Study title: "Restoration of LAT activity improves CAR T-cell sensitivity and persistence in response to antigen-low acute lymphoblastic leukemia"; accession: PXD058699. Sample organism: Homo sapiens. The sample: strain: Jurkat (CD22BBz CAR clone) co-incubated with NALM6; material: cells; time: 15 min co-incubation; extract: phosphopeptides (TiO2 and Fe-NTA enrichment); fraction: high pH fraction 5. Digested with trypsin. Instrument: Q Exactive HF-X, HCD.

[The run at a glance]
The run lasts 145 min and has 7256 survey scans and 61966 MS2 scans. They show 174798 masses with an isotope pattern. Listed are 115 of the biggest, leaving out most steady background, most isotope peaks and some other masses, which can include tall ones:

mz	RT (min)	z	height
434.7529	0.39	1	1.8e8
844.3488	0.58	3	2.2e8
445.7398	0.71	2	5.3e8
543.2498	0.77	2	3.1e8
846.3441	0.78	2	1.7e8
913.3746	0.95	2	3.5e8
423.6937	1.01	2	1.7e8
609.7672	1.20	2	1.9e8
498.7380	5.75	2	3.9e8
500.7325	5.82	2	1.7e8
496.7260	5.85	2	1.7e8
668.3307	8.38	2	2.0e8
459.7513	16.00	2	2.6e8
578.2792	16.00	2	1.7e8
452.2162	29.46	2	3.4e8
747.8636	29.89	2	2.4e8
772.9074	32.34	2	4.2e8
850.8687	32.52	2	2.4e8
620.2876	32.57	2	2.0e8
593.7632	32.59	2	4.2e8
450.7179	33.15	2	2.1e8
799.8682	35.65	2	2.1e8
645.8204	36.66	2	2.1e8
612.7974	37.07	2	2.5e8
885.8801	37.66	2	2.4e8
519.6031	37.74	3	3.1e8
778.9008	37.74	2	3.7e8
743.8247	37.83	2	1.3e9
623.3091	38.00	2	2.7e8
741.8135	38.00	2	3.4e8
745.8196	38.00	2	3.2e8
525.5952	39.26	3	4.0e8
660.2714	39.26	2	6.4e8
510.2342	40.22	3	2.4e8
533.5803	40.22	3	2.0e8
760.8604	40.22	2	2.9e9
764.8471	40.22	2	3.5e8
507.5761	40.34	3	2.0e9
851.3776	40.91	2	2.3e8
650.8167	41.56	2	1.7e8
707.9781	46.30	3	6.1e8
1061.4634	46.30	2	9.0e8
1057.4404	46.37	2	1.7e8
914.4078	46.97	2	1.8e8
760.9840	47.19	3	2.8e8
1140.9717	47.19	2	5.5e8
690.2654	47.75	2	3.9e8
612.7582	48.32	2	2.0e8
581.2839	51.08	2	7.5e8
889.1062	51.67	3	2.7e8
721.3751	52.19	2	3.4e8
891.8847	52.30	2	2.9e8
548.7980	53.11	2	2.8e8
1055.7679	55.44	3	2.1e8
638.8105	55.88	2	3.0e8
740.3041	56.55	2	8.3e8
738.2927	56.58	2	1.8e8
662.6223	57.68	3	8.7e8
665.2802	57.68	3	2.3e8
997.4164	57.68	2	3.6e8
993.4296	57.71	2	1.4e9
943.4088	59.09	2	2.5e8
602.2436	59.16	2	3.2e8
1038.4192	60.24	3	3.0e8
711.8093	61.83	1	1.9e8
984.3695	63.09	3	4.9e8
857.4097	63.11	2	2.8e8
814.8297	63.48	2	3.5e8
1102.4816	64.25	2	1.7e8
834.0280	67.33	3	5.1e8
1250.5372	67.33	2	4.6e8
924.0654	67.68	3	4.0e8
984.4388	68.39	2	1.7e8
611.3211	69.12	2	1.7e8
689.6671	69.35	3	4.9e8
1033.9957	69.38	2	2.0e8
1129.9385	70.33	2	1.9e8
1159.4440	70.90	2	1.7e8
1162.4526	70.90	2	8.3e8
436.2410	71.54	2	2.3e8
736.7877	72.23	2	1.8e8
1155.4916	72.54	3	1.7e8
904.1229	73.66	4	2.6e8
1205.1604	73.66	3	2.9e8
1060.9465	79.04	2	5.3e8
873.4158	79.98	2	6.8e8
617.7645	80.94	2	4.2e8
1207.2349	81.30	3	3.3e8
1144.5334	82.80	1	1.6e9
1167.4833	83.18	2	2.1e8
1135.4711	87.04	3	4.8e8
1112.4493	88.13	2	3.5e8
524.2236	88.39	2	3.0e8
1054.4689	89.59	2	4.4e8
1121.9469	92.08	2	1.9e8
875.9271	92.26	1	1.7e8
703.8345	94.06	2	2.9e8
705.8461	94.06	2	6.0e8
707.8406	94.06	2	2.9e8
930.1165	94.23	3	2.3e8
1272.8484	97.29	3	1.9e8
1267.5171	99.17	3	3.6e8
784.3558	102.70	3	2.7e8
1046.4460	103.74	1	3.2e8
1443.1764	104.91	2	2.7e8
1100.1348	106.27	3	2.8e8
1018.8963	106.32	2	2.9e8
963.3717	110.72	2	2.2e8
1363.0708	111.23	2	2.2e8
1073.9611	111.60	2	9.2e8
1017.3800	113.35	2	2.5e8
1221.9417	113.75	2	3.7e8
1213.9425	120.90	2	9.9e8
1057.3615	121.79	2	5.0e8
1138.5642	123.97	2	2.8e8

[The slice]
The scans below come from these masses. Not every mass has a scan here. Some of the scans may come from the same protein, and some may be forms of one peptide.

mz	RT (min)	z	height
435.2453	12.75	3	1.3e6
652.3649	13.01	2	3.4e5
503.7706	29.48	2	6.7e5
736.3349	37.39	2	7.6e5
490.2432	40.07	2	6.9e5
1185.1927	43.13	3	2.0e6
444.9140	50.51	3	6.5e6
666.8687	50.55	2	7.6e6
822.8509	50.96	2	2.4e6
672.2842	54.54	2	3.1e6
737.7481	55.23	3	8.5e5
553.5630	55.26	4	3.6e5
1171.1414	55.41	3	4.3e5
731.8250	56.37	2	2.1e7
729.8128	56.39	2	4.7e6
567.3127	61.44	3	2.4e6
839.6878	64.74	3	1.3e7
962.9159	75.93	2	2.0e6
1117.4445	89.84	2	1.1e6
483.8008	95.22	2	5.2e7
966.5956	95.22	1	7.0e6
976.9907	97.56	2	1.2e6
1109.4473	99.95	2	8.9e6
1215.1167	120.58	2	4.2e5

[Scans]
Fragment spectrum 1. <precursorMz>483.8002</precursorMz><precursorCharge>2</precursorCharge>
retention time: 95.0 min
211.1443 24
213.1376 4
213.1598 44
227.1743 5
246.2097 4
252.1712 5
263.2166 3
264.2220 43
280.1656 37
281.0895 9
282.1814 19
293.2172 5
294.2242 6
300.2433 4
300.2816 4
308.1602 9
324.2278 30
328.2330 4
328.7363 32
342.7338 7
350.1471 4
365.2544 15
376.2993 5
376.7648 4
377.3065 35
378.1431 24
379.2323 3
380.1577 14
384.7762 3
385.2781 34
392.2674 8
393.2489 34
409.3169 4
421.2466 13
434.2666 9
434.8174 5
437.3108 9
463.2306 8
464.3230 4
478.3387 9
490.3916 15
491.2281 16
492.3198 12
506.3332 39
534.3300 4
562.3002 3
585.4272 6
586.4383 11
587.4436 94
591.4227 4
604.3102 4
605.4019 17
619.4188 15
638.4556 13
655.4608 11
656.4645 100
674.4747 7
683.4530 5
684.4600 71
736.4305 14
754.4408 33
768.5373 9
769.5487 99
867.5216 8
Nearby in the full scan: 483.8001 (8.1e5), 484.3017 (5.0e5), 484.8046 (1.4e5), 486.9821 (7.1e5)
Peptide call: VLS[Phospho]PLIIK[Label:2H(4)]
Match confidence: 0.99
From: E3 ubiquitin-protein ligase RNF169 (RNF169, Q8NCN4)
Assignments: 211.1443: internal PL, 213.1598: b2, 227.1743: internal LI, 246.2097: y2-H2O, 264.2220: y2, 281.0895: internal LS[Phospho], 282.1814: b3-H3PO4, 294.2242: y5^2+, 324.2278: internal PLI, 328.7363: y6-H3PO4^2+, 377.3065: y3, 378.1431: internal LS[Phospho]P, 379.2323: b4-H3PO4, 380.1577: b3, 385.2781: y7-H3PO4^2+, 434.2666: y7^2+, 437.3108: internal PLII, 490.3916: y4, 491.2281: internal LS[Phospho]PL, 492.3198: b5-H3PO4, 587.4436: y5, 605.4019: b6-H3PO4, 656.4645: y6-H3PO4, 736.4305: y6-H2O, 754.4408: y6, 769.5487: y7-H3PO4, 867.5216: y7

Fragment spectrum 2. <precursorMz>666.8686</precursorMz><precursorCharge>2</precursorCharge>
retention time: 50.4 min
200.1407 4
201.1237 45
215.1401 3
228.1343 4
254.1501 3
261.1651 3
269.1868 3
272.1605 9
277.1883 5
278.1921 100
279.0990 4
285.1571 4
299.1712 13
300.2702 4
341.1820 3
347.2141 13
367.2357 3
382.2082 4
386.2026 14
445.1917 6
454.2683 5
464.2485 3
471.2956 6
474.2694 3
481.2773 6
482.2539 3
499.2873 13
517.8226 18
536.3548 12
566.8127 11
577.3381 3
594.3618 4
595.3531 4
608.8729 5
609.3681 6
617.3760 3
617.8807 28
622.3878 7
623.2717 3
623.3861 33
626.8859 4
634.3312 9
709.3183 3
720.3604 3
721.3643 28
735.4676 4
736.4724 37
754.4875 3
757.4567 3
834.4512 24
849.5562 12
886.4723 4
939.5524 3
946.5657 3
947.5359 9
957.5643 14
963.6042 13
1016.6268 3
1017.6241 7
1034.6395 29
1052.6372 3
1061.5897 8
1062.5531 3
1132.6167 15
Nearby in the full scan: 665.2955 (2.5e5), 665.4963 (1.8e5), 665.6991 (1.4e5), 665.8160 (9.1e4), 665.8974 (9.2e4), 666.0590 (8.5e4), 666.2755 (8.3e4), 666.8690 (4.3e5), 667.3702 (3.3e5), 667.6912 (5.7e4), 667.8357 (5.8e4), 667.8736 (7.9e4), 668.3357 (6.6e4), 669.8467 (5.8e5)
Peptide call: TVANLLSGK[Label:2H(4)]S[Phospho]PR[Label:13C(6)]
Match confidence: 0.99
From: Treacle protein (TCOF1, Q13428)
Assignments: 200.1407: internal NL-CO, 201.1237: b2, 228.1343: internal NL, 254.1501: b3-H2O, 261.1651: y2-NH3, 272.1605: b3, 278.1921: y2, 285.1571: internal VAN, 299.1712: internal ANL, 347.2141: y3-H3PO4, 386.2026: b4, 445.1917: y3, 471.2956: a5, 474.2694: y8^2+, 481.2773: b5-H2O, 499.2873: b5, 517.8226: y10-H3PO4^2+, 536.3548: y5-H3PO4, 566.8127: y10^2+, 594.3618: b6-H2O, 595.3531: b6-NH3, 617.8807: precursor-H3PO4^2+, 623.3861: y6-H3PO4, 634.3312: y5, 721.3643: y6, 736.4724: y7-H3PO4, 834.4512: y7, 849.5562: y8-H3PO4, 947.5359: y8, 957.5643: b10-H3PO4, 963.6042: y9-H3PO4, 1034.6395: y10-H3PO4, 1061.5897: y9, 1132.6167: y10

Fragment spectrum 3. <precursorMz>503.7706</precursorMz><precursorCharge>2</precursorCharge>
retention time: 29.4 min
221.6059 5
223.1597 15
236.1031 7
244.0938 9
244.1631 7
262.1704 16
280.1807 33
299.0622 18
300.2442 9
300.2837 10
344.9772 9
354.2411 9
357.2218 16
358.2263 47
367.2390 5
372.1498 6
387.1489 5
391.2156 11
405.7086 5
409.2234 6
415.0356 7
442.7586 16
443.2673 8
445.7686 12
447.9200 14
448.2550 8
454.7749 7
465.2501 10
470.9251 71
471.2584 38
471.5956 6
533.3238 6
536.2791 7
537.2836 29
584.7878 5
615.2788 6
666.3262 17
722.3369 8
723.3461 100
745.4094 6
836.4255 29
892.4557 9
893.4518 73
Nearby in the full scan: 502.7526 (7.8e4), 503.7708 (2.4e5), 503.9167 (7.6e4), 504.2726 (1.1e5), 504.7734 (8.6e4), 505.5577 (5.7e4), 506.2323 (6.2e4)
Peptide call: LGLGEGAEEK[Label:2H(4)]
Match confidence: 0.99
From: Regulator of chromosome condensation (RCC1, P18754)
Assignments: 244.0938: internal GEG, 262.1704: y2-H2O, 280.1807: y2, 387.1489: internal EGAE, 391.2156: y3-H2O, 409.2234: y3, 537.2836: y5, 666.3262: y6, 723.3461: y7, 836.4255: y8, 893.4518: y9

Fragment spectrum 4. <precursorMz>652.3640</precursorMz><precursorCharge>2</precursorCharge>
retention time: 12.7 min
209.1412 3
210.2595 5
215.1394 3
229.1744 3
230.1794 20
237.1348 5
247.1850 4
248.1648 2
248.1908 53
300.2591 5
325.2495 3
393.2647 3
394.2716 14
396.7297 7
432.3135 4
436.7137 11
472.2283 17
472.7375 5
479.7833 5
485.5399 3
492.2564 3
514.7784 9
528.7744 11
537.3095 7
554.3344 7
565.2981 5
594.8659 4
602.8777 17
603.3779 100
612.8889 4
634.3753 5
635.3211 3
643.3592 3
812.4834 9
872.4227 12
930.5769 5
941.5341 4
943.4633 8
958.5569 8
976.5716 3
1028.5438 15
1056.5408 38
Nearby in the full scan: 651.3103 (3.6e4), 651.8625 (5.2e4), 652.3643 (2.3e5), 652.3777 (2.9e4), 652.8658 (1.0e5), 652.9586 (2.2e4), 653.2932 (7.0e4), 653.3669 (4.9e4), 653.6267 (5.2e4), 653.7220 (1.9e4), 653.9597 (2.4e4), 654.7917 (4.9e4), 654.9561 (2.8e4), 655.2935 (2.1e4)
Peptide call: R[Label:13C(6)]R[Label:13C(6)]S[Phospho]PPADAIPK[Label:2H(4)]
Match confidence: 0.98
From: Regulator of chromosome condensation (RCC1, P18754)
Assignments: 230.1794: y2-H2O, 248.1908: y2, 325.2495: b2, 394.2716: b3-H3PO4, 432.3135: y4, 436.7137: b7^2+, 472.2283: b8^2+, 479.7833: b9-H3PO4^2+, 528.7744: b9^2+, 565.2981: internal PPADAI, 603.3779: precursor-H3PO4^2+, 643.3592: precursor-H2O^2+, 812.4834: y8, 872.4227: b7, 943.4633: b8, 958.5569: b9-H3PO4, 1028.5438: a9, 1056.5408: b9

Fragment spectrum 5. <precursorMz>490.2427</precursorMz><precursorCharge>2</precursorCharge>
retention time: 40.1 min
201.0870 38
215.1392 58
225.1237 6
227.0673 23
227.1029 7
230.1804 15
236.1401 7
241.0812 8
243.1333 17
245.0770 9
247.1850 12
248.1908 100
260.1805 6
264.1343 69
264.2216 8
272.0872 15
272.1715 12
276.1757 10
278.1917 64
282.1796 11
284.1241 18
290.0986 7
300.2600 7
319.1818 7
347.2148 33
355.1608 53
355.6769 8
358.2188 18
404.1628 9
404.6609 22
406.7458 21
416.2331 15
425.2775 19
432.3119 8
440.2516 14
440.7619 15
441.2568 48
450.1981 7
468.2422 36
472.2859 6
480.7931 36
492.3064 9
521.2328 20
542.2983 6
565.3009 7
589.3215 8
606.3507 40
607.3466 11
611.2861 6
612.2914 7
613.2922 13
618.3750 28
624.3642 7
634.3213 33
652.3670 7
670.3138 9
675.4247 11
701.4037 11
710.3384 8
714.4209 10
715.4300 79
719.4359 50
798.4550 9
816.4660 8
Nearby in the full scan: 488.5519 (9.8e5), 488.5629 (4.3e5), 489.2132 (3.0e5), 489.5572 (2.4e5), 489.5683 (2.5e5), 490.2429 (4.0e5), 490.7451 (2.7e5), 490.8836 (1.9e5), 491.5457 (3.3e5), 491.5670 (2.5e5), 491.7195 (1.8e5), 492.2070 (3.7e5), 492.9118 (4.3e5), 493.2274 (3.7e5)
Peptide call: S[Phospho]PPADAIPK[Label:2H(4)]
Match confidence: 0.99
From: Regulator of chromosome condensation (RCC1, P18754)
Assignments: 230.1804: y2-H2O, 248.1908: y2, 264.1343: b3-H3PO4, 282.1796: internal AIP, 284.1241: internal PAD, 355.1608: internal PADA, 358.2188: y7^2+, 406.7458: y8^2+, 432.3119: y4, 441.2568: precursor-H3PO4^2+, 450.1981: b5-H3PO4, 468.2422: internal PADAI, 521.2328: b6-H3PO4, 565.3009: internal PPADAI, 618.3750: y6, 634.3213: b7-H3PO4, 715.4300: y7

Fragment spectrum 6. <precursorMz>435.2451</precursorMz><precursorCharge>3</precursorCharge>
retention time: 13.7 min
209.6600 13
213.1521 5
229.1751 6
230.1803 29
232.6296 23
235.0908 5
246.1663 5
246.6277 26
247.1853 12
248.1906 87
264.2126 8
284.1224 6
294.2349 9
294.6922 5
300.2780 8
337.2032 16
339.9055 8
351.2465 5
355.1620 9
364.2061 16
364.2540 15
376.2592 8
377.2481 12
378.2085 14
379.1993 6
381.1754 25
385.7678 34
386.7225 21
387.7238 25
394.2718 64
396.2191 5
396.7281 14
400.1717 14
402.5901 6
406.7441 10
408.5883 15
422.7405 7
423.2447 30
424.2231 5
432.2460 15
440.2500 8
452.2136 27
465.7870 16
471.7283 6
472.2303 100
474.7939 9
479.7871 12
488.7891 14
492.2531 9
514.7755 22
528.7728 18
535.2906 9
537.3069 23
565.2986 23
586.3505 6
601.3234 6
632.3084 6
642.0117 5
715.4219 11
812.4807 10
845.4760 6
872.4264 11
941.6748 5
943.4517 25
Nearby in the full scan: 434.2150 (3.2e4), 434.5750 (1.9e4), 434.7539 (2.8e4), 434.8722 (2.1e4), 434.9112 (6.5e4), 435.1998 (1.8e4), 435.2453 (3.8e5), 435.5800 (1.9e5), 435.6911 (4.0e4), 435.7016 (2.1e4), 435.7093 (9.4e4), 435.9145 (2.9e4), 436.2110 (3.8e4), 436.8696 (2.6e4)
The same neutral mass as scan 4, in a different charge state. The peaks in common include scan 4's b8, b8^2+, b9^2+, y2 and y8.
Peptide call: R[Label:13C(6)]R[Label:13C(6)]S[Phospho]PPADAIPK[Label:2H(4)]
Match confidence: 0.99
From: Regulator of chromosome condensation (RCC1, P18754)
Assignments: 230.1803: y2-H2O, 246.1663: b4-H3PO4^2+, 246.6277: b3^2+, 248.1906: y2, 284.1224: internal PAD, 294.6922: b5-H3PO4^2+, 355.1620: internal PADA, 379.1993: b6^2+, 381.1754: internal PPAD, 387.7238: b7-H3PO4^2+, 394.2718: b3-H3PO4, 402.5901: precursor-H3PO4^3+, 406.7441: y8^2+, 423.2447: b8-H3PO4^2+, 452.2136: internal PPADA, 472.2303: b8^2+, 479.7871: b9-H3PO4^2+, 492.2531: b3, 528.7728: b9^2+, 565.2986: internal PPADAI, 715.4219: y7, 812.4807: y8, 845.4760: b8-H3PO4, 943.4517: b8

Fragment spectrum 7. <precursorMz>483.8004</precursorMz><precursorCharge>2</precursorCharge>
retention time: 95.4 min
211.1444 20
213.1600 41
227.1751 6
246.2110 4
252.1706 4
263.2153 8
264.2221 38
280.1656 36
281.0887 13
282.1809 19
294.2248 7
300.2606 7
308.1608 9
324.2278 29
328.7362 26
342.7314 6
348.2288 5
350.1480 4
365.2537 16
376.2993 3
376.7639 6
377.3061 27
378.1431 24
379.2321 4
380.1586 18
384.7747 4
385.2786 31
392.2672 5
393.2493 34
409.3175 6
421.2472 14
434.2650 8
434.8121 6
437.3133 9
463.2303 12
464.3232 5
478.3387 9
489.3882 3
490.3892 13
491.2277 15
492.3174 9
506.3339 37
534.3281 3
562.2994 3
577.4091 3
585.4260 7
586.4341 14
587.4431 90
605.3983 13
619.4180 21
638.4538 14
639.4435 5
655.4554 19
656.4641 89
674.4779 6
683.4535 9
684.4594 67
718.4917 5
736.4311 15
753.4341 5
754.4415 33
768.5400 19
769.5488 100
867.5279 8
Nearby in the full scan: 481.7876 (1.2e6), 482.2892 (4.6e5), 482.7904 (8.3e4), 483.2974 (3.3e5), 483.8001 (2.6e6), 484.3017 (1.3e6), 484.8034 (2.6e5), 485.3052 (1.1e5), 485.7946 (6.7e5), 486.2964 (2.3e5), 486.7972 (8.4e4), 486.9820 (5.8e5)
Same precursor as scan 1 and at about the same time. The peaks in common include that scan's y2, y3, y4, y5, y5^2+, y6, y7 and y7^2+.
Peptide call: VLS[Phospho]PLIIK[Label:2H(4)]
Match confidence: 0.99
From: E3 ubiquitin-protein ligase RNF169 (RNF169, Q8NCN4)
Assignments: 211.1444: internal PL, 213.1600: b2, 227.1751: internal LI, 246.2110: y2-H2O, 264.2221: y2, 281.0887: internal LS[Phospho], 282.1809: b3-H3PO4, 294.2248: y5^2+, 324.2278: internal PLI, 328.7362: y6-H3PO4^2+, 377.3061: y3, 378.1431: internal LS[Phospho]P, 379.2321: b4-H3PO4, 380.1586: b3, 385.2786: y7-H3PO4^2+, 434.2650: y7^2+, 434.8121: precursor-H3PO4^2+, 437.3133: internal PLII, 490.3892: y4, 491.2277: internal LS[Phospho]PL, 492.3174: b5-H3PO4, 587.4431: y5, 605.3983: b6-H3PO4, 656.4641: y6-H3PO4, 718.4917: b7-H3PO4, 736.4311: y6-H2O, 754.4415: y6, 769.5488: y7-H3PO4, 867.5279: y7

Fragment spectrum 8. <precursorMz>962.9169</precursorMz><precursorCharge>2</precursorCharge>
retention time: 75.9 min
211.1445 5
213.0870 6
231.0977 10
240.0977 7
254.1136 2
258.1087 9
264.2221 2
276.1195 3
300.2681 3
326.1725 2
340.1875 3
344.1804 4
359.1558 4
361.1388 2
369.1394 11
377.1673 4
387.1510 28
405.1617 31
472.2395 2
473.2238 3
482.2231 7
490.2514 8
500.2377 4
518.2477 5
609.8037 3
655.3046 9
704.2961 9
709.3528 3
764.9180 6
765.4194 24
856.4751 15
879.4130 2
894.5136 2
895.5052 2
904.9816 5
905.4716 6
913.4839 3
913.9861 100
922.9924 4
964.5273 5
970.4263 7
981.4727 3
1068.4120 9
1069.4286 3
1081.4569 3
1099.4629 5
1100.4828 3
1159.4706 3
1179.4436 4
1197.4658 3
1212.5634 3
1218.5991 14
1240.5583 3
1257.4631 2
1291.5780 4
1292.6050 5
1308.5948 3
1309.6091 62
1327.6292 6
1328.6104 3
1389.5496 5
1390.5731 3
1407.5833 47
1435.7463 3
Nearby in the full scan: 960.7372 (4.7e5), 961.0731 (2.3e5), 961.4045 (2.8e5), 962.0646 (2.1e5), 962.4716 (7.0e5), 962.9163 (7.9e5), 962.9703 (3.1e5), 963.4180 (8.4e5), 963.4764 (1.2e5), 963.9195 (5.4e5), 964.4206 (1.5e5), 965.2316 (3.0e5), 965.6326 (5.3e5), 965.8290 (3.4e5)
Peptide call: SSTEIPLETC[Carbamidomethyl]C[Carbamidomethyl]SS[Phospho]ELK[Label:2H(4)]
Match confidence: 0.50
Runners-up: SSTEIPLETC[Carbamidomethyl]C[Carbamidomethyl]S[Phospho]SELK[Label:2H(4)], 0.45
The peaks do not settle the modification site.
From: E3 ubiquitin-protein ligase RNF169 (RNF169, Q8NCN4)
Assignments under the best match: 211.1445: internal IP, 213.0870: internal TE-H2O, 231.0977: internal TE, 258.1087: b3-H2O, 264.2221: y2, 276.1195: b3, 326.1725: internal TEI-H2O, 340.1875: internal EIP, 344.1804: internal TEI, 377.1673: a4, 387.1510: b4-H2O, 405.1617: b4, 490.2514: a5, 500.2377: b5-H2O, 518.2477: b5, 655.3046: y11-H3PO4^2+, 704.2961: y11^2+, 709.3528: y6-H3PO4, 970.4263: y8-H3PO4, 1068.4120: y8, 1099.4629: y9-H3PO4, 1179.4436: y9-H2O, 1212.5634: y10-H3PO4, 1309.6091: y11-H3PO4, 1407.5833: y11

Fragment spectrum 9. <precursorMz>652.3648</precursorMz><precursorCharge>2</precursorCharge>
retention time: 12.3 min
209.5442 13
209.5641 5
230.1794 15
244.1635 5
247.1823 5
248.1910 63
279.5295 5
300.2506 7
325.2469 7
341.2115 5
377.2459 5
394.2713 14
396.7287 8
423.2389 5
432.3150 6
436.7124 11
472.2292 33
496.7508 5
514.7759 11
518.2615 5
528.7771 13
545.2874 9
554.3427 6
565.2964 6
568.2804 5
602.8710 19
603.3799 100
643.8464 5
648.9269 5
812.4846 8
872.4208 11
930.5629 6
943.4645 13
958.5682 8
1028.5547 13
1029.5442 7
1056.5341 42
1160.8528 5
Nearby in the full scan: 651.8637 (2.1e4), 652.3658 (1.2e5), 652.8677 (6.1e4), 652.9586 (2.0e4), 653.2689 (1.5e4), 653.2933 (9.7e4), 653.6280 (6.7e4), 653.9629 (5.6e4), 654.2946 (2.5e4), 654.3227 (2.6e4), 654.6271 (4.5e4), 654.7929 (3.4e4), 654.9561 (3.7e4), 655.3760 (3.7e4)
Same neutral mass as scan 6, at another charge. Shared peaks include scan 6's b8, b8^2+, b9^2+, y2 and y8.
Peptide call: R[Label:13C(6)]R[Label:13C(6)]S[Phospho]PPADAIPK[Label:2H(4)]
Match confidence: 0.99
From: Regulator of chromosome condensation (RCC1, P18754)
Assignments: 230.1794: y2-H2O, 248.1910: y2, 325.2469: b2, 394.2713: b3-H3PO4, 423.2389: b8-H3PO4^2+, 432.3150: y4, 436.7124: b7^2+, 472.2292: b8^2+, 528.7771: b9^2+, 565.2964: internal PPADAI, 603.3799: precursor-H3PO4^2+, 643.8464: precursor-NH3^2+, 812.4846: y8, 872.4208: b7, 943.4645: b8, 958.5682: b9-H3PO4, 1056.5341: b9

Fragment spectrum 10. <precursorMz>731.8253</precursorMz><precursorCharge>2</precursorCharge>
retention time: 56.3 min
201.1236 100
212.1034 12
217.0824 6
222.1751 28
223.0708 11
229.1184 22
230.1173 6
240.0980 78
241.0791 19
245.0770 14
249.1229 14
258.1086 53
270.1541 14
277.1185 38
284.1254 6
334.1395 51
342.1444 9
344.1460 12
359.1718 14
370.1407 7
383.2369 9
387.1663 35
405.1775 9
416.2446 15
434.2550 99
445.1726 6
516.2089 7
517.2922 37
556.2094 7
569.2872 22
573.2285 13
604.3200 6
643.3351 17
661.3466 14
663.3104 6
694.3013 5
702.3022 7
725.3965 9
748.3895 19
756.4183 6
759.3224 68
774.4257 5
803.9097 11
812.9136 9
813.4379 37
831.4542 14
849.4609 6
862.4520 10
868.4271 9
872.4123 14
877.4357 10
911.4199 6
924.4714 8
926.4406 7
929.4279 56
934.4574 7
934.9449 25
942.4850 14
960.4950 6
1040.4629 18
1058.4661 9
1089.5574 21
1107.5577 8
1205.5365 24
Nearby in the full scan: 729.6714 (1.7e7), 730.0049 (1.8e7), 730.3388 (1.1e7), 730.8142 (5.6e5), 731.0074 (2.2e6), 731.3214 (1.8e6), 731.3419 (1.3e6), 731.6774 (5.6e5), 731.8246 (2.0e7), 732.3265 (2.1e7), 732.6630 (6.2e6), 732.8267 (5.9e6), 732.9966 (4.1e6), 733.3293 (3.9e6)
Peptide call: EQFEGLGST[Phospho]PDAK[Label:2H(4)]
Match confidence: 0.80
Runners-up: EQFEGLGS[Phospho]TPDAK[Label:2H(4)], 0.20
The peaks do not settle the modification site.
From: E3 ubiquitin-protein ligase RNF169 (RNF169, Q8NCN4)
Assignments under the best match: 222.1751: y2, 240.0980: b2-H2O, 241.0791: b2-NH3, 249.1229: internal FE-CO, 258.1086: b2, 277.1185: internal FE, 284.1254: internal PDA, 334.1395: internal FEG, 387.1663: b3-H2O, 405.1775: b3, 416.2446: y4-H2O, 434.2550: y4, 516.2089: b4-H2O, 517.2922: y5-H3PO4, 573.2285: b5-H2O, 604.3200: y6-H3PO4, 661.3466: y7-H3PO4, 702.3022: y6, 759.3224: y7, 774.4257: y8-H3PO4, 831.4542: y9-H3PO4, 872.4123: y8, 911.4199: y9-H2O, 929.4279: y9, 960.4950: y10-H3PO4, 1040.4629: y10-H2O, 1058.4661: y10, 1107.5577: y11-H3PO4, 1205.5365: y11

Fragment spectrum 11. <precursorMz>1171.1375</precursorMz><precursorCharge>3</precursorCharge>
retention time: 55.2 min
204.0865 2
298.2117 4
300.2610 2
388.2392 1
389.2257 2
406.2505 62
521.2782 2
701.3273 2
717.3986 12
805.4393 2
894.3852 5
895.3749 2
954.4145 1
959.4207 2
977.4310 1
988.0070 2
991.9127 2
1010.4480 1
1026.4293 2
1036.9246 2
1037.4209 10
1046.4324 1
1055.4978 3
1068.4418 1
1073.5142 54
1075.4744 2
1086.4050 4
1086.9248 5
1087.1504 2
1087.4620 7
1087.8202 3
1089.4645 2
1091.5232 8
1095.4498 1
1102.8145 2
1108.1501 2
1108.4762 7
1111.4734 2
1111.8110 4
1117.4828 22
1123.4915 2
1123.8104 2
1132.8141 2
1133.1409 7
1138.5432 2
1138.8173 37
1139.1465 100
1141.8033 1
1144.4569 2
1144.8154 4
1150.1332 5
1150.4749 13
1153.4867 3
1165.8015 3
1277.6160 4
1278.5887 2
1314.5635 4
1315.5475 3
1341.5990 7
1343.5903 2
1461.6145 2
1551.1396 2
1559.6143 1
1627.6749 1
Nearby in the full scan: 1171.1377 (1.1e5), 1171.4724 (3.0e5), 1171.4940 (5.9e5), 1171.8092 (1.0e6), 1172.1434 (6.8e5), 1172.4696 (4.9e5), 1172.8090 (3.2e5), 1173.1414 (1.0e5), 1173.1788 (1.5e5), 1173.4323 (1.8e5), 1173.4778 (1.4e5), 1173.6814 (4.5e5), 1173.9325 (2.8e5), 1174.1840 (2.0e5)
Peptide call: no peptide assigned

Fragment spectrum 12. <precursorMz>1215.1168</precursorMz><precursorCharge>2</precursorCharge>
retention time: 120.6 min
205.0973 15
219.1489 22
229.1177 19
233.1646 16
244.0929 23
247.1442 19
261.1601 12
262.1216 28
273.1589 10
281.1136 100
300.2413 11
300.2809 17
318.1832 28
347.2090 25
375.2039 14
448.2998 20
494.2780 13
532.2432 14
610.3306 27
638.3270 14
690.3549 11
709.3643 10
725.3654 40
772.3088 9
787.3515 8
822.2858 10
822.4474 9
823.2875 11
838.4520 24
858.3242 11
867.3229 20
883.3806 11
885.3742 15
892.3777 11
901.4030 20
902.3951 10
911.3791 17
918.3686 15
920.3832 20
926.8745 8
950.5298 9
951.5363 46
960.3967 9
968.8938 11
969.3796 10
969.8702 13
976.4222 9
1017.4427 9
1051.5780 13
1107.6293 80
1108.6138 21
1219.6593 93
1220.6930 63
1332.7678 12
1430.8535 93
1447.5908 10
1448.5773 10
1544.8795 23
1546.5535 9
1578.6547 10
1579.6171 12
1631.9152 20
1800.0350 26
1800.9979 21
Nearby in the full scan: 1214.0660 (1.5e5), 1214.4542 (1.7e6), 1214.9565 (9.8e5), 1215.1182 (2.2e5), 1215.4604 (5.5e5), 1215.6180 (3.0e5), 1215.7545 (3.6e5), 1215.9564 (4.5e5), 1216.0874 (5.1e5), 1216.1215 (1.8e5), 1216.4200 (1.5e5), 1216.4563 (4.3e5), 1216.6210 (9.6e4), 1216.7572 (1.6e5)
Peptide call: VTTM[Oxidation]T[Phospho]PASNPIIGVLLSTQNNR[Label:13C(6)]
Match confidence: 0.65
Runners-up: VTT[Phospho]M[Oxidation]TPASNPIIGVLLSTQNNR[Label:13C(6)], 0.10; VT[Phospho]TM[Oxidation]TPASNPIIGVLLSTQNNR[Label:13C(6)], 0.10
The peaks do not settle the modification site.
From: E3 ubiquitin-protein ligase RNF169 (RNF169, Q8NCN4)
Assignments under the best match: 532.2432: b5-H3PO4, 638.3270: y5, 725.3654: y6, 787.3515: b8-H3PO4, 838.4520: y7, 867.3229: b8-H2O, 901.4030: b9-H3PO4, 951.5363: y8, 1107.6293: y10, 1220.6930: y11, 1430.8535: y13, 1544.8795: y14, 1631.9152: y15, 1800.0350: y17

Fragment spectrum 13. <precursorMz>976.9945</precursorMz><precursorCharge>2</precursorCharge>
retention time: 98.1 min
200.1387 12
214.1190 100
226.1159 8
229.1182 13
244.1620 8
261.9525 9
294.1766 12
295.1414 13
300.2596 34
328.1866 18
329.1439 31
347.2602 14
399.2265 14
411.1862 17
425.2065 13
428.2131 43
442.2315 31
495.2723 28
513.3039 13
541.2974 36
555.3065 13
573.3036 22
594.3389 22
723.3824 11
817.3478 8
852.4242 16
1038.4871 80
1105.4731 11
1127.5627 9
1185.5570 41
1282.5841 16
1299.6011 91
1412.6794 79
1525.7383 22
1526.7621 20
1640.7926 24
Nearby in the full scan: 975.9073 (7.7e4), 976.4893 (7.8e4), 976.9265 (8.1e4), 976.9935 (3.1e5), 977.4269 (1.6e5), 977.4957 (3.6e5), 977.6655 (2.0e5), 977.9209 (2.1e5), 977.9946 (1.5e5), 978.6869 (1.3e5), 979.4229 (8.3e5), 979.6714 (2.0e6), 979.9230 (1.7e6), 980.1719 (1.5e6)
Peptide call: VNVDIINFGEEEVNTEK[Label:2H(4)]
Match confidence: 0.99
From: Putative PIP5K1A and PSMD4-like protein (PIPSL, A2A3N6) (or a close relative)
Assignments: 214.1190: b2, 229.1182: internal DI, 328.1866: internal VDI, 329.1439: internal NVD, 411.1862: b4-NH3, 428.2131: b4, 442.2315: internal NVDI, 495.2723: y4, 513.3039: a5, 541.2974: b5, 594.3389: y5, 723.3824: y6, 852.4242: y7, 1038.4871: y9, 1185.5570: y10, 1299.6011: y11, 1412.6794: y12, 1640.7926: y14

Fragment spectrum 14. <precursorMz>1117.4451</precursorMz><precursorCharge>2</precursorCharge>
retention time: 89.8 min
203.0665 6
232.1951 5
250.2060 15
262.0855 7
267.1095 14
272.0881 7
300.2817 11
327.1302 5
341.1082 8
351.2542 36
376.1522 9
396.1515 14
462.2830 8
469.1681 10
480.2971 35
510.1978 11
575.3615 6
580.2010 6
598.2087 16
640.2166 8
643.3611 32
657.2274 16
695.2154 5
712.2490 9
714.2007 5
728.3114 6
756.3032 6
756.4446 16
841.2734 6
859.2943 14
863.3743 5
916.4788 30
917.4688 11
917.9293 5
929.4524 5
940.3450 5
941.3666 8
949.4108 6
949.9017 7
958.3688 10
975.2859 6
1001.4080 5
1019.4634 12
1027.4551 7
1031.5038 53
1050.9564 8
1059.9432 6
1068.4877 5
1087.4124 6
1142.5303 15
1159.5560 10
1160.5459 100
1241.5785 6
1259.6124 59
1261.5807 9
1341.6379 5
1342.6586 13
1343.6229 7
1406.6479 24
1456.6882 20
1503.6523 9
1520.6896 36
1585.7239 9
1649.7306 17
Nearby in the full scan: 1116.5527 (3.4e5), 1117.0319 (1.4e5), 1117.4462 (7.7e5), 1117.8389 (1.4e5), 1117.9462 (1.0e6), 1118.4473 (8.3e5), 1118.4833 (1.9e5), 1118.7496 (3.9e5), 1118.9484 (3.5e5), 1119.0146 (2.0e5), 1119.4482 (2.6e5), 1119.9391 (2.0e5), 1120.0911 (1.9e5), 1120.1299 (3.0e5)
Peptide call: DSS[Phospho]SQENM[Oxidation]VEDC[Carbamidomethyl]LYETVK[Label:2H(4)]
Match confidence: 0.60
Runners-up: DSSS[Phospho]QENM[Oxidation]VEDC[Carbamidomethyl]LYETVK[Label:2H(4)], 0.30
The peaks do not settle the modification site.
From: Phosphoprotein associated with glycosphingolipid-enriched microdomains 1 (PAG1, Q9NWQ8)
Assignments under the best match: 203.0665: b2, 232.1951: y2-H2O, 250.2060: y2, 262.0855: internal NM[Oxidation], 272.0881: b3-H3PO4, 351.2542: y3, 376.1522: internal M[Oxidation]VE, 462.2830: y4-H2O, 480.2971: y4, 643.3611: y5, 714.2007: b6, 756.4446: y6, 916.4788: y7, 975.2859: b8, 1031.5038: y8, 1142.5303: y9-H2O, 1160.5459: y9, 1259.6124: y10, 1342.6586: y11-CH4SO, 1406.6479: y11, 1456.6882: y12-CH4SO, 1503.6523: y12-NH3, 1520.6896: y12, 1649.7306: y13

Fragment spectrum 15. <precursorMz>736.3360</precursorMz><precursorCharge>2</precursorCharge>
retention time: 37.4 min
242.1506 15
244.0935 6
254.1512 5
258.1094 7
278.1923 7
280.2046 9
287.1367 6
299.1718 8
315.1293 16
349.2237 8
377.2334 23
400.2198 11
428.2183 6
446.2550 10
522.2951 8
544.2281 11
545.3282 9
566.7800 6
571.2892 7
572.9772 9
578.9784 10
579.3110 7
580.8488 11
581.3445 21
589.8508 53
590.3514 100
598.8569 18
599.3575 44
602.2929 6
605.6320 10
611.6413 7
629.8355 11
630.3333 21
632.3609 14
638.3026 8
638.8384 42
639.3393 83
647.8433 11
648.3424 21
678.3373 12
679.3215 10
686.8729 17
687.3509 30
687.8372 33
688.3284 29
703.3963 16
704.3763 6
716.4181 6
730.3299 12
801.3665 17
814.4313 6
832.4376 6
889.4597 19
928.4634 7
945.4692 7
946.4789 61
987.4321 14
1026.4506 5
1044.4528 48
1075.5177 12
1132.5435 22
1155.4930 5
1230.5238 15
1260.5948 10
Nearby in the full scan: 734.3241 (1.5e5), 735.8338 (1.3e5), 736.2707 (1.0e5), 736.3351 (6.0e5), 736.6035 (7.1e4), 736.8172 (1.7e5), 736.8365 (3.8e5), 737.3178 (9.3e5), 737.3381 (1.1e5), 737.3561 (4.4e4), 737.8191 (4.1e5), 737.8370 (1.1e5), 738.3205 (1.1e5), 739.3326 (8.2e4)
Peptide call: LGAGEGGEASVS[Phospho]PEK[Label:2H(4)]
Match confidence: 0.99
From: Treacle protein (TCOF1, Q13428)
Assignments: 242.1506: b3, 244.0935: internal GEG, 258.1094: internal AGE, 299.1718: b4, 315.1293: internal GAGE, 377.2334: y3, 400.2198: a5, 428.2183: b5, 446.2550: y4-H3PO4, 544.2281: y4, 545.3282: y5-H3PO4, 566.7800: y12-H3PO4^2+, 602.2929: y13-H3PO4^2+, 632.3609: y6-H3PO4, 687.3509: precursor-H3PO4^2+, 703.3963: y7-H3PO4, 730.3299: y6, 801.3665: y7, 832.4376: y8-H3PO4, 889.4597: y9-H3PO4, 946.4789: y10-H3PO4, 987.4321: y9, 1026.4506: y10-H2O, 1044.4528: y10, 1075.5177: y11-H3PO4, 1132.5435: y12-H3PO4, 1155.4930: y11-H2O, 1230.5238: y12, 1260.5948: y14-H3PO4

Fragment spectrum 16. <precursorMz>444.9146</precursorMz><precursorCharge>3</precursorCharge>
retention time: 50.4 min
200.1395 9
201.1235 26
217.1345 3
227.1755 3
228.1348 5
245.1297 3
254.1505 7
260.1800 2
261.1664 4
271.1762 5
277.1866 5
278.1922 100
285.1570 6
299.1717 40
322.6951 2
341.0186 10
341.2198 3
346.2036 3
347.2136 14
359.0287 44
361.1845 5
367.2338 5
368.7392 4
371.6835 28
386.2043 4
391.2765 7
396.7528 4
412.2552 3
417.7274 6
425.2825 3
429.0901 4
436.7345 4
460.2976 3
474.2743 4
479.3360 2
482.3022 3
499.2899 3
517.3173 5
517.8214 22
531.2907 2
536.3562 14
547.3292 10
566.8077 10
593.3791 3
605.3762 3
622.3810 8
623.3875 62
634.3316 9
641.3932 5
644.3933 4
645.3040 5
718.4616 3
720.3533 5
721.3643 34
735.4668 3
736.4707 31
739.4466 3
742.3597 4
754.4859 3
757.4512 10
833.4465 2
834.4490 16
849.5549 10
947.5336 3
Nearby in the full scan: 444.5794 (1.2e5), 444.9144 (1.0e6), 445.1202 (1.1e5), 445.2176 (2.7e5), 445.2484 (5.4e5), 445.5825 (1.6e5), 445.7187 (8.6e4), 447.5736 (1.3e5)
Same neutral mass as scan 2, in a different charge state and at about the same time. Shared peaks include that scan's b5, y2, y5, y6, y7, y8, y8^2+ and y10^2+.
Peptide call: TVANLLSGK[Label:2H(4)]S[Phospho]PR[Label:13C(6)]
Match confidence: 0.99
From: Treacle protein (TCOF1, Q13428)
Assignments: 200.1395: internal NL-CO, 201.1235: b2, 227.1755: internal LL, 228.1348: internal NL, 254.1505: b3-H2O, 260.1800: y2-H2O, 261.1664: y2-NH3, 278.1922: y2, 285.1570: internal VAN, 299.1717: internal ANL, 341.2198: internal NLL, 347.2136: y3-H3PO4, 361.1845: y6^2+, 368.7392: y7-H3PO4^2+, 386.2043: b4, 412.2552: precursor-H3PO4^3+, 417.7274: y7^2+, 425.2825: y8-H3PO4^2+, 474.2743: y8^2+, 479.3360: y4-H3PO4, 482.3022: y9-H3PO4^2+, 499.2899: b5, 517.8214: y10-H3PO4^2+, 531.2907: y9^2+, 536.3562: y5-H3PO4, 566.8077: y10^2+, 623.3875: y6-H3PO4, 634.3316: y5, 721.3643: y6, 736.4707: y7-H3PO4, 834.4490: y7, 849.5549: y8-H3PO4, 947.5336: y8

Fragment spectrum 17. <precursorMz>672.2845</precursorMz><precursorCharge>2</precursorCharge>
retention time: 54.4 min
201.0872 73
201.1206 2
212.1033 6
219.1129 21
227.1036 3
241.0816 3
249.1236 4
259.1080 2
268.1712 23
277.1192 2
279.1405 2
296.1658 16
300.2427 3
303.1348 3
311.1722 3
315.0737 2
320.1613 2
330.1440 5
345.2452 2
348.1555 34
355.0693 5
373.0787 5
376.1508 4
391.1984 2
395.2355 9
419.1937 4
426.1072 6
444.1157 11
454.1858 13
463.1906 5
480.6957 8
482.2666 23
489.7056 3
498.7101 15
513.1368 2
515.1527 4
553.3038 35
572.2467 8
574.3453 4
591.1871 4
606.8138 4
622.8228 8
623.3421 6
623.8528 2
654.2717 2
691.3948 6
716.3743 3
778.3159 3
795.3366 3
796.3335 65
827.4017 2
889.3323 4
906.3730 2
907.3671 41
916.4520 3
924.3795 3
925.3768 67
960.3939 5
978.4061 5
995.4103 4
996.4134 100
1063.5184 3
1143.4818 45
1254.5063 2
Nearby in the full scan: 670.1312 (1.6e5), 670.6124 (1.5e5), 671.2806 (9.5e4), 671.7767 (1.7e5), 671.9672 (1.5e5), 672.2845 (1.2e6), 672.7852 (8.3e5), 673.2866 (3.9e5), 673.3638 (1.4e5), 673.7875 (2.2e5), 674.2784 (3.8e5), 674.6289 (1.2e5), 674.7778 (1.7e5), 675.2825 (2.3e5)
Peptide call: AEFAEY[Phospho]ASVDR[Label:13C(6)]
Match confidence: 0.99
From: Phosphoprotein associated with glycosphingolipid-enriched microdomains 1 (PAG1, Q9NWQ8)
Assignments: 201.0872: b2, 219.1129: internal FA, 249.1236: internal EF-CO, 259.1080: internal EF-H2O, 277.1192: internal EF, 279.1405: y2-NH3, 296.1658: y2, 315.0737: internal Y[Phospho]A, 320.1613: a3, 330.1440: b3-H2O, 348.1555: b3, 355.0693: internal EY[Phospho]-H2O, 373.0787: internal EY[Phospho], 391.1984: a4, 395.2355: y3, 419.1937: b4, 426.1072: internal AEY[Phospho]-H2O, 444.1157: internal AEY[Phospho], 454.1858: y7-H2O^2+, 463.1906: y7^2+, 482.2666: y4, 489.7056: y8-H2O^2+, 498.7101: y8^2+, 515.1527: internal AEY[Phospho]A, 553.3038: y5, 572.2467: y9^2+, 591.1871: internal FAEY[Phospho], 778.3159: y6-H2O, 796.3335: y6, 907.3671: y7-H2O, 925.3768: y7, 978.4061: y8-H2O, 996.4134: y8, 1143.4818: y9, 1254.5063: y10-H2O

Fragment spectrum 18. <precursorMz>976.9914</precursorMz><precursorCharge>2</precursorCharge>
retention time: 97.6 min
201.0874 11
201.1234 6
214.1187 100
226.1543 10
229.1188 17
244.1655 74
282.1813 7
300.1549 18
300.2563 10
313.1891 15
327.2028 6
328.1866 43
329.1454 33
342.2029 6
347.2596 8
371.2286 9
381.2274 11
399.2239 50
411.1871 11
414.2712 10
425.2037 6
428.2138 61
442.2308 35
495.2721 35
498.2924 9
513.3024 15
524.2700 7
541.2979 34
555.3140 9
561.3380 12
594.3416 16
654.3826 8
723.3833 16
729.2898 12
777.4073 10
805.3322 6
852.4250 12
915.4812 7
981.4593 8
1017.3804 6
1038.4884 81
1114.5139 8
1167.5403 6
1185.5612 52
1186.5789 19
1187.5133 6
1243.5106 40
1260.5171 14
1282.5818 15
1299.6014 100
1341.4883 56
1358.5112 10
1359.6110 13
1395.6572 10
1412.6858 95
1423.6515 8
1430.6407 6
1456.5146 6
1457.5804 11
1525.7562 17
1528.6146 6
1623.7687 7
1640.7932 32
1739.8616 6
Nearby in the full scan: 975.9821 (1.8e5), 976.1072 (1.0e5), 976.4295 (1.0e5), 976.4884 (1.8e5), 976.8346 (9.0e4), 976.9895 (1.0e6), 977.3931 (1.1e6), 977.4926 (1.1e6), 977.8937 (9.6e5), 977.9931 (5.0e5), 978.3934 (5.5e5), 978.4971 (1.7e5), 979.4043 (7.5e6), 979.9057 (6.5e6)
Same precursor as scan 13 and at about the same time. Recurring here: scan 13's y5, y6, y7, y9, y10, y11, y12 and y14.
Peptide call: VNVDIINFGEEEVNTEK[Label:2H(4)]
Match confidence: 0.99
From: Putative PIP5K1A and PSMD4-like protein (PIPSL, A2A3N6) (or a close relative)
Assignments: 201.1234: internal DI-CO, 214.1187: b2, 229.1188: internal DI, 313.1891: b3, 328.1866: internal VDI, 329.1454: internal NVD, 342.2029: internal DII, 381.2274: y3, 411.1871: b4-NH3, 428.2138: b4, 442.2308: internal NVDI, 495.2721: y4, 513.3024: a5, 524.2700: b5-NH3, 541.2979: b5, 594.3416: y5, 654.3826: b6, 723.3833: y6, 852.4250: y7, 981.4593: y8, 1038.4884: y9, 1167.5403: y10-H2O, 1185.5612: y10, 1282.5818: y11-NH3, 1299.6014: y11, 1395.6572: y12-NH3, 1412.6858: y12, 1525.7562: y13, 1623.7687: y14-NH3, 1640.7932: y14, 1739.8616: y15

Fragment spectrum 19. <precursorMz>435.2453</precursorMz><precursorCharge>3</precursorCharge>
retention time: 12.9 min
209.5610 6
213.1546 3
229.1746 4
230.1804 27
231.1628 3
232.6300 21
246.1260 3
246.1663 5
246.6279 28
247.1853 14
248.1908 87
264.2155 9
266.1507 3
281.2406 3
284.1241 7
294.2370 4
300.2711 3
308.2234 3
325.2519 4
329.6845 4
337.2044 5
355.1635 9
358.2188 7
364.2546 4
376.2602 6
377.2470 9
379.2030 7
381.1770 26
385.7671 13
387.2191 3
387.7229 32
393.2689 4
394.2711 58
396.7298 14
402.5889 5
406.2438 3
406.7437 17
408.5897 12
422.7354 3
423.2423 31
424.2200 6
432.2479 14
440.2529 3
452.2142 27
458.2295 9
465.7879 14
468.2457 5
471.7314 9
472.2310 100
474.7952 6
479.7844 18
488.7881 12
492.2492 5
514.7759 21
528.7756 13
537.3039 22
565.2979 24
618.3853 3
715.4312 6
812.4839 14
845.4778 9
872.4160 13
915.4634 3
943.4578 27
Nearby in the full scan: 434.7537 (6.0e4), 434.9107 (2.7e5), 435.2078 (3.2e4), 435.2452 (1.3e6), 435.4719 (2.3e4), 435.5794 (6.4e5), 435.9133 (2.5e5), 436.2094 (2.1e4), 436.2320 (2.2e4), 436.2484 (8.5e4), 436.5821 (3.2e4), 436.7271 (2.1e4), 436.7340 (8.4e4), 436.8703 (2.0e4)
Same precursor as scan 6. Recurring here: that scan's b6^2+, b8, b8^2+, b9^2+, y2, y7, y8 and y8^2+.
Peptide call: R[Label:13C(6)]R[Label:13C(6)]S[Phospho]PPADAIPK[Label:2H(4)]
Match confidence: 0.99
From: Regulator of chromosome condensation (RCC1, P18754)
Assignments: 230.1804: y2-H2O, 231.1628: y2-NH3, 246.1663: b4-H3PO4^2+, 246.6279: b3^2+, 248.1908: y2, 266.1507: internal PPA, 284.1241: internal PAD, 308.2234: b2-NH3, 325.2519: b2, 355.1635: internal PADA, 358.2188: y7^2+, 379.2030: b6^2+, 381.1770: internal PPAD, 387.7229: b7-H3PO4^2+, 394.2711: b3-H3PO4, 402.5889: precursor-H3PO4^3+, 406.7437: y8^2+, 423.2423: b8-H3PO4^2+, 452.2142: internal PPADA, 468.2457: internal PADAI, 472.2310: b8^2+, 479.7844: b9-H3PO4^2+, 492.2492: b3, 528.7756: b9^2+, 565.2979: internal PPADAI, 618.3853: y6, 715.4312: y7, 812.4839: y8, 845.4778: b8-H3PO4, 872.4160: b7, 915.4634: a8, 943.4578: b8

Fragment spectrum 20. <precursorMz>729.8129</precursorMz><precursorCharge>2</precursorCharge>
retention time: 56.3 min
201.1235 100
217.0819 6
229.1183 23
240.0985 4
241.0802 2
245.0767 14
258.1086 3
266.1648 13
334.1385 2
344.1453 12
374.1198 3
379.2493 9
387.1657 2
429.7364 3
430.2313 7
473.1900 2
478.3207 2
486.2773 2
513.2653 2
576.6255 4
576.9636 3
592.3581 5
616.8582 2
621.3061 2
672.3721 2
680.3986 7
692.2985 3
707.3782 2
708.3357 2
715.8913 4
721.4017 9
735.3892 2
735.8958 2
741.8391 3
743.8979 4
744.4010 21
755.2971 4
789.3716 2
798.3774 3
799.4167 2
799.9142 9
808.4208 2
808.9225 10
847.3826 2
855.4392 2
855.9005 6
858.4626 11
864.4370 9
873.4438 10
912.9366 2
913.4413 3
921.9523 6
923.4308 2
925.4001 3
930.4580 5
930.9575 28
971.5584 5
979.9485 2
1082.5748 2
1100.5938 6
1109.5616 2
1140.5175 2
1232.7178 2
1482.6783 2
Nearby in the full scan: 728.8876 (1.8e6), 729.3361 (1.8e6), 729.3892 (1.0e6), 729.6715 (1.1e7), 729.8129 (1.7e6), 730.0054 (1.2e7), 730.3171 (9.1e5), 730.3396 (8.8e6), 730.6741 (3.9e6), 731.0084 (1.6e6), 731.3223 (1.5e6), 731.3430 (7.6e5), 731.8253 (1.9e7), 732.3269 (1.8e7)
Peptide call: EQFEGLGST[Phospho]PDAK
Match confidence: 0.45
Runners-up: EQFEGLGS[Phospho]TPDAK, 0.15
The peaks do not settle the modification site.
From: E3 ubiquitin-protein ligase RNF169 (RNF169, Q8NCN4), if the peptide is right
Assignments under the best match: 201.1235: y2-NH3, 240.0985: b2-H2O, 241.0802: b2-NH3, 258.1086: b2, 334.1385: internal FEG, 387.1657: b3-H2O, 430.2313: y4, 513.2653: y5-H3PO4, 755.2971: y7, 925.4001: y9

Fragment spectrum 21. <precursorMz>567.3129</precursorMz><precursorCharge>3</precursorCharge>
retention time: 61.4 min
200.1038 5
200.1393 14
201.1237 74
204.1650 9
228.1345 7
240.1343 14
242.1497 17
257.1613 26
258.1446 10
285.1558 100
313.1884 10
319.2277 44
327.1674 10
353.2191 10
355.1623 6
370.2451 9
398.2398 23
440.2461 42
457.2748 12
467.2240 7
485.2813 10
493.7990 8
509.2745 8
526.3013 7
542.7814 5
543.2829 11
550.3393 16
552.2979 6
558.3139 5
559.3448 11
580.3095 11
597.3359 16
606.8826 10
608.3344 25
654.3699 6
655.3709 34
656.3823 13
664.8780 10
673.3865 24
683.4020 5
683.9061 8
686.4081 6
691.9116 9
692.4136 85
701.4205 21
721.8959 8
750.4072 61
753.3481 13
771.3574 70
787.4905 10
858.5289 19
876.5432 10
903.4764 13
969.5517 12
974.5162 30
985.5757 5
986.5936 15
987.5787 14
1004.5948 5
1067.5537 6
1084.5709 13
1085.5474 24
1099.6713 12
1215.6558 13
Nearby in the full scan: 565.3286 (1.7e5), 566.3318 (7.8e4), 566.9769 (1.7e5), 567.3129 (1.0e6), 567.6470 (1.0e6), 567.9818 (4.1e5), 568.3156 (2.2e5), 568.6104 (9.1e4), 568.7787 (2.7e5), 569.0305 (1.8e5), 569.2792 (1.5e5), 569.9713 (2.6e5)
Peptide call: SLGNILQAK[Label:2H(4)]PTSS[Phospho]PAK[Label:2H(4)]
Match confidence: 0.70
Runners-up: SLGNILQAK[Label:2H(4)]PTS[Phospho]SPAK[Label:2H(4)], 0.25
The peaks do not settle the modification site.
From: Treacle protein (TCOF1, Q13428)
Assignments under the best match: 200.1038: internal QA, 200.1393: internal NI-CO, 201.1237: b2, 204.1650: y2-H2O, 228.1345: internal NI, 240.1343: b3-H2O, 242.1497: internal LQ, 258.1446: b3, 285.1558: internal LGN, 313.1884: internal LQA, 319.2277: y3, 355.1623: b4-NH3, 398.2398: internal LGNI, 542.7814: y10-H2O^2+, 543.2829: y10-NH3^2+, 559.3448: y11-H3PO4^2+, 608.3344: y11^2+, 664.8780: y12^2+, 673.3865: y7-H3PO4, 701.4205: y14-H3PO4^2+, 721.8959: y13^2+, 750.4072: y14^2+, 753.3481: y7-H2O, 771.3574: y7, 876.5432: y9-H3PO4, 903.4764: y8, 974.5162: y9, 1004.5948: y10-H3PO4, 1084.5709: y10-H2O, 1085.5474: y10-NH3, 1215.6558: y11

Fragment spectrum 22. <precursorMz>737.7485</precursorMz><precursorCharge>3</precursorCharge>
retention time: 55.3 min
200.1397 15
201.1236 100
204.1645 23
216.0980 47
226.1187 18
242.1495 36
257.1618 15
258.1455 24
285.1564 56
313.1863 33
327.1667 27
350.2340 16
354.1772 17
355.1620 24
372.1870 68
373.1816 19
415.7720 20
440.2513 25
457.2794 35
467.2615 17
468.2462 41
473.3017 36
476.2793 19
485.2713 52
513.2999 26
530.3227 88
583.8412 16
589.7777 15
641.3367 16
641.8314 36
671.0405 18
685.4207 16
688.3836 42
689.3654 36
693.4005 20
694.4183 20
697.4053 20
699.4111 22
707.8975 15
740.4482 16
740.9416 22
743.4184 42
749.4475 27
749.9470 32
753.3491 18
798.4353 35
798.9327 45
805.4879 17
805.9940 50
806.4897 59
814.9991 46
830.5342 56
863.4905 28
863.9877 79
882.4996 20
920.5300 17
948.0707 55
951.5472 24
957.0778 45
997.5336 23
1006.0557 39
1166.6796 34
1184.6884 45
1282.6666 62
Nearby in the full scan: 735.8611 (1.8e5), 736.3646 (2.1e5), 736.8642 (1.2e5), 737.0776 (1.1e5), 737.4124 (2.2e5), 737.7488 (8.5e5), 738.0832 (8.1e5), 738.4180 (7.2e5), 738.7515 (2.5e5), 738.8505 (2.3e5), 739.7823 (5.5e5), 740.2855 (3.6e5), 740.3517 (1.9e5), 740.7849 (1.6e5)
Peptide call: SLGNILQAK[Label:2H(4)]PTSS[Phospho]PAK[Label:2H(4)]GPPQK[Label:2H(4)]
Match confidence: 0.95
From: Treacle protein (TCOF1, Q13428)
Assignments: 201.1236: b2, 204.1645: internal AK[Label:2H(4)], 226.1187: internal PQ, 242.1495: internal LQ, 258.1455: b3, 285.1564: internal LGN, 313.1863: internal LQA, 354.1772: b4-H2O, 355.1620: b4-NH3, 372.1870: b4, 415.7720: y8^2+, 457.2794: a5, 467.2615: b5-H2O, 468.2462: b5-NH3, 473.3017: y4, 485.2713: b5, 513.2999: y5-NH3, 530.3227: y5, 641.8314: y12^2+, 671.0405: y19^3+, 707.8975: y13^2+, 743.4184: y14^2+, 798.4353: y15-H2O^2+, 798.9327: y15-NH3^2+, 814.9991: y16-H3PO4^2+, 830.5342: y8, 863.9877: y16^2+, 920.5300: y17^2+, 957.0778: y19-H3PO4^2+, 997.5336: y9, 1006.0557: y19^2+, 1184.6884: y12-H3PO4, 1282.6666: y12

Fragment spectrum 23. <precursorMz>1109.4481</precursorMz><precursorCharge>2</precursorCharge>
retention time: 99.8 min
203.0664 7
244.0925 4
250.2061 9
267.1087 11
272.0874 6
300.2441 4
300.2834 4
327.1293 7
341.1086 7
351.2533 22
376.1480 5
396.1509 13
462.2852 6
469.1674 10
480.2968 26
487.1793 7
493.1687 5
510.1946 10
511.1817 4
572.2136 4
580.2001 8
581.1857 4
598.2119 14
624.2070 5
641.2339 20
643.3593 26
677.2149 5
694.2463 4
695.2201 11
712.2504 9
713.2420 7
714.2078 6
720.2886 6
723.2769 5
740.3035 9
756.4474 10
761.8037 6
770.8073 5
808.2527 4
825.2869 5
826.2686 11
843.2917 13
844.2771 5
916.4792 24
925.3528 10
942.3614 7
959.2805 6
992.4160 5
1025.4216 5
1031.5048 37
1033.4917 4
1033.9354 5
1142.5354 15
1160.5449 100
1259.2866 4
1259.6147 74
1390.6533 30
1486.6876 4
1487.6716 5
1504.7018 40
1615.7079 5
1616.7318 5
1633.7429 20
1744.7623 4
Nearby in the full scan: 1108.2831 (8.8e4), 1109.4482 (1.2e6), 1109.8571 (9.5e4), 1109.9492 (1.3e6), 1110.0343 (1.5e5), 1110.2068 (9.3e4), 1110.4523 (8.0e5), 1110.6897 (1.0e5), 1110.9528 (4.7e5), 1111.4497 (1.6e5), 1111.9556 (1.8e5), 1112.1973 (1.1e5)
Peptide call: DSS[Phospho]SQENMVEDC[Carbamidomethyl]LYETVK[Label:2H(4)]
Match confidence: 0.65
Runners-up: DSSS[Phospho]QENMVEDC[Carbamidomethyl]LYETVK[Label:2H(4)], 0.25
The peaks do not settle the modification site.
From: Phosphoprotein associated with glycosphingolipid-enriched microdomains 1 (PAG1, Q9NWQ8)
Assignments under the best match: 203.0664: b2, 244.0925: internal EN, 250.2061: y2, 272.0874: b3-H3PO4, 351.2533: y3, 462.2852: y4-H2O, 480.2968: y4, 487.1793: b5-H3PO4, 643.3593: y5, 714.2078: b6, 756.4474: y6, 916.4792: y7, 959.2805: b8, 1031.5048: y8, 1142.5354: y9-H2O, 1160.5449: y9, 1259.6147: y10, 1390.6533: y11, 1486.6876: y12-H2O, 1487.6716: y12-NH3, 1504.7018: y12, 1616.7318: y13-NH3, 1633.7429: y13, 1744.7623: y14-NH3

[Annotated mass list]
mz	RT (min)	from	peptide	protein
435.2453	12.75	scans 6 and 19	R[Label:13C(6)]R[Label:13C(6)]S[Phospho]PPADAIPK[Label:2H(4)]	RCC1
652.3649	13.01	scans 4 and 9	R[Label:13C(6)]R[Label:13C(6)]S[Phospho]PPADAIPK[Label:2H(4)]	RCC1
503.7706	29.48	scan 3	LGLGEGAEEK[Label:2H(4)]	RCC1
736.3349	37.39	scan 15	LGAGEGGEASVS[Phospho]PEK[Label:2H(4)]	TCOF1
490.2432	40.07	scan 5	S[Phospho]PPADAIPK[Label:2H(4)]	RCC1
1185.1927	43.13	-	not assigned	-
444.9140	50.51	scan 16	TVANLLSGK[Label:2H(4)]S[Phospho]PR[Label:13C(6)]	TCOF1
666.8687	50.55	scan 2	TVANLLSGK[Label:2H(4)]S[Phospho]PR[Label:13C(6)]	TCOF1
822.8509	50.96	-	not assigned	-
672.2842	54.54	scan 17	AEFAEY[Phospho]ASVDR[Label:13C(6)]	PAG1
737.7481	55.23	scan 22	SLGNILQAK[Label:2H(4)]PTSS[Phospho]PAK[Label:2H(4)]GPPQK[Label:2H(4)]	TCOF1
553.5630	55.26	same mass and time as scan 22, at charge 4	SLGNILQAK[Label:2H(4)]PTSS[Phospho]PAK[Label:2H(4)]GPPQK[Label:2H(4)]	TCOF1
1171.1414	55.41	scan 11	not assigned	-
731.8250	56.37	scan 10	EQFEGLGST[Phospho]PDAK[Label:2H(4)] (site uncertain)	RNF169
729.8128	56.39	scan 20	EQFEGLGST[Phospho]PDAK (only a guess)	RNF169, if the peptide is right
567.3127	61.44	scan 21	SLGNILQAK[Label:2H(4)]PTSS[Phospho]PAK[Label:2H(4)] (site uncertain)	TCOF1
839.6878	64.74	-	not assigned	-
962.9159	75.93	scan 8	SSTEIPLETC[Carbamidomethyl]C[Carbamidomethyl]SS[Phospho]ELK[Label:2H(4)] (site uncertain)	RNF169
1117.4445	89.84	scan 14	DSS[Phospho]SQENM[Oxidation]VEDC[Carbamidomethyl]LYETVK[Label:2H(4)] (site uncertain)	PAG1
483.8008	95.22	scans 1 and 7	VLS[Phospho]PLIIK[Label:2H(4)]	RNF169
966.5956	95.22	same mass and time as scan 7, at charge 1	VLS[Phospho]PLIIK[Label:2H(4)]	RNF169
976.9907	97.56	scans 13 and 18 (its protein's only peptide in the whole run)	VNVDIINFGEEEVNTEK[Label:2H(4)]	PIPSL (or a close relative) (rests on one peptide)
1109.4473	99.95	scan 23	DSS[Phospho]SQENMVEDC[Carbamidomethyl]LYETVK[Label:2H(4)] (site uncertain)	PAG1
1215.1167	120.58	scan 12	VTTM[Oxidation]T[Phospho]PASNPIIGVLLSTQNNR[Label:13C(6)] (site uncertain)	RNF169

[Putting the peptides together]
- Scans 1, 7, 8, 10 and 12: 4 peptides of E3 ubiquitin-protein ligase RNF169 (RNF169, Q8NCN4). These scans cover residues 315-336, 401-408, 520-535 and 546-558 of its 708 residues. Scan 20 may belong here too.
- Scans 2, 15, 16, 21 and 22: 4 peptides of Treacle protein (TCOF1, Q13428). These scans cover residues 147-158, 571-591 and 1367-1381 of its 1488 residues.
- Scans 3, 4, 5, 6, 9 and 19: 3 peptides of Regulator of chromosome condensation (RCC1, P18754). These scans cover residues 9-19 and 326-335 of its 421 residues.
- Scans 14, 17 and 23: 2 peptides of Phosphoprotein associated with glycosphingolipid-enriched microdomains 1 (PAG1, Q9NWQ8). These scans cover residues 168-185 and 222-232 of its 432 residues.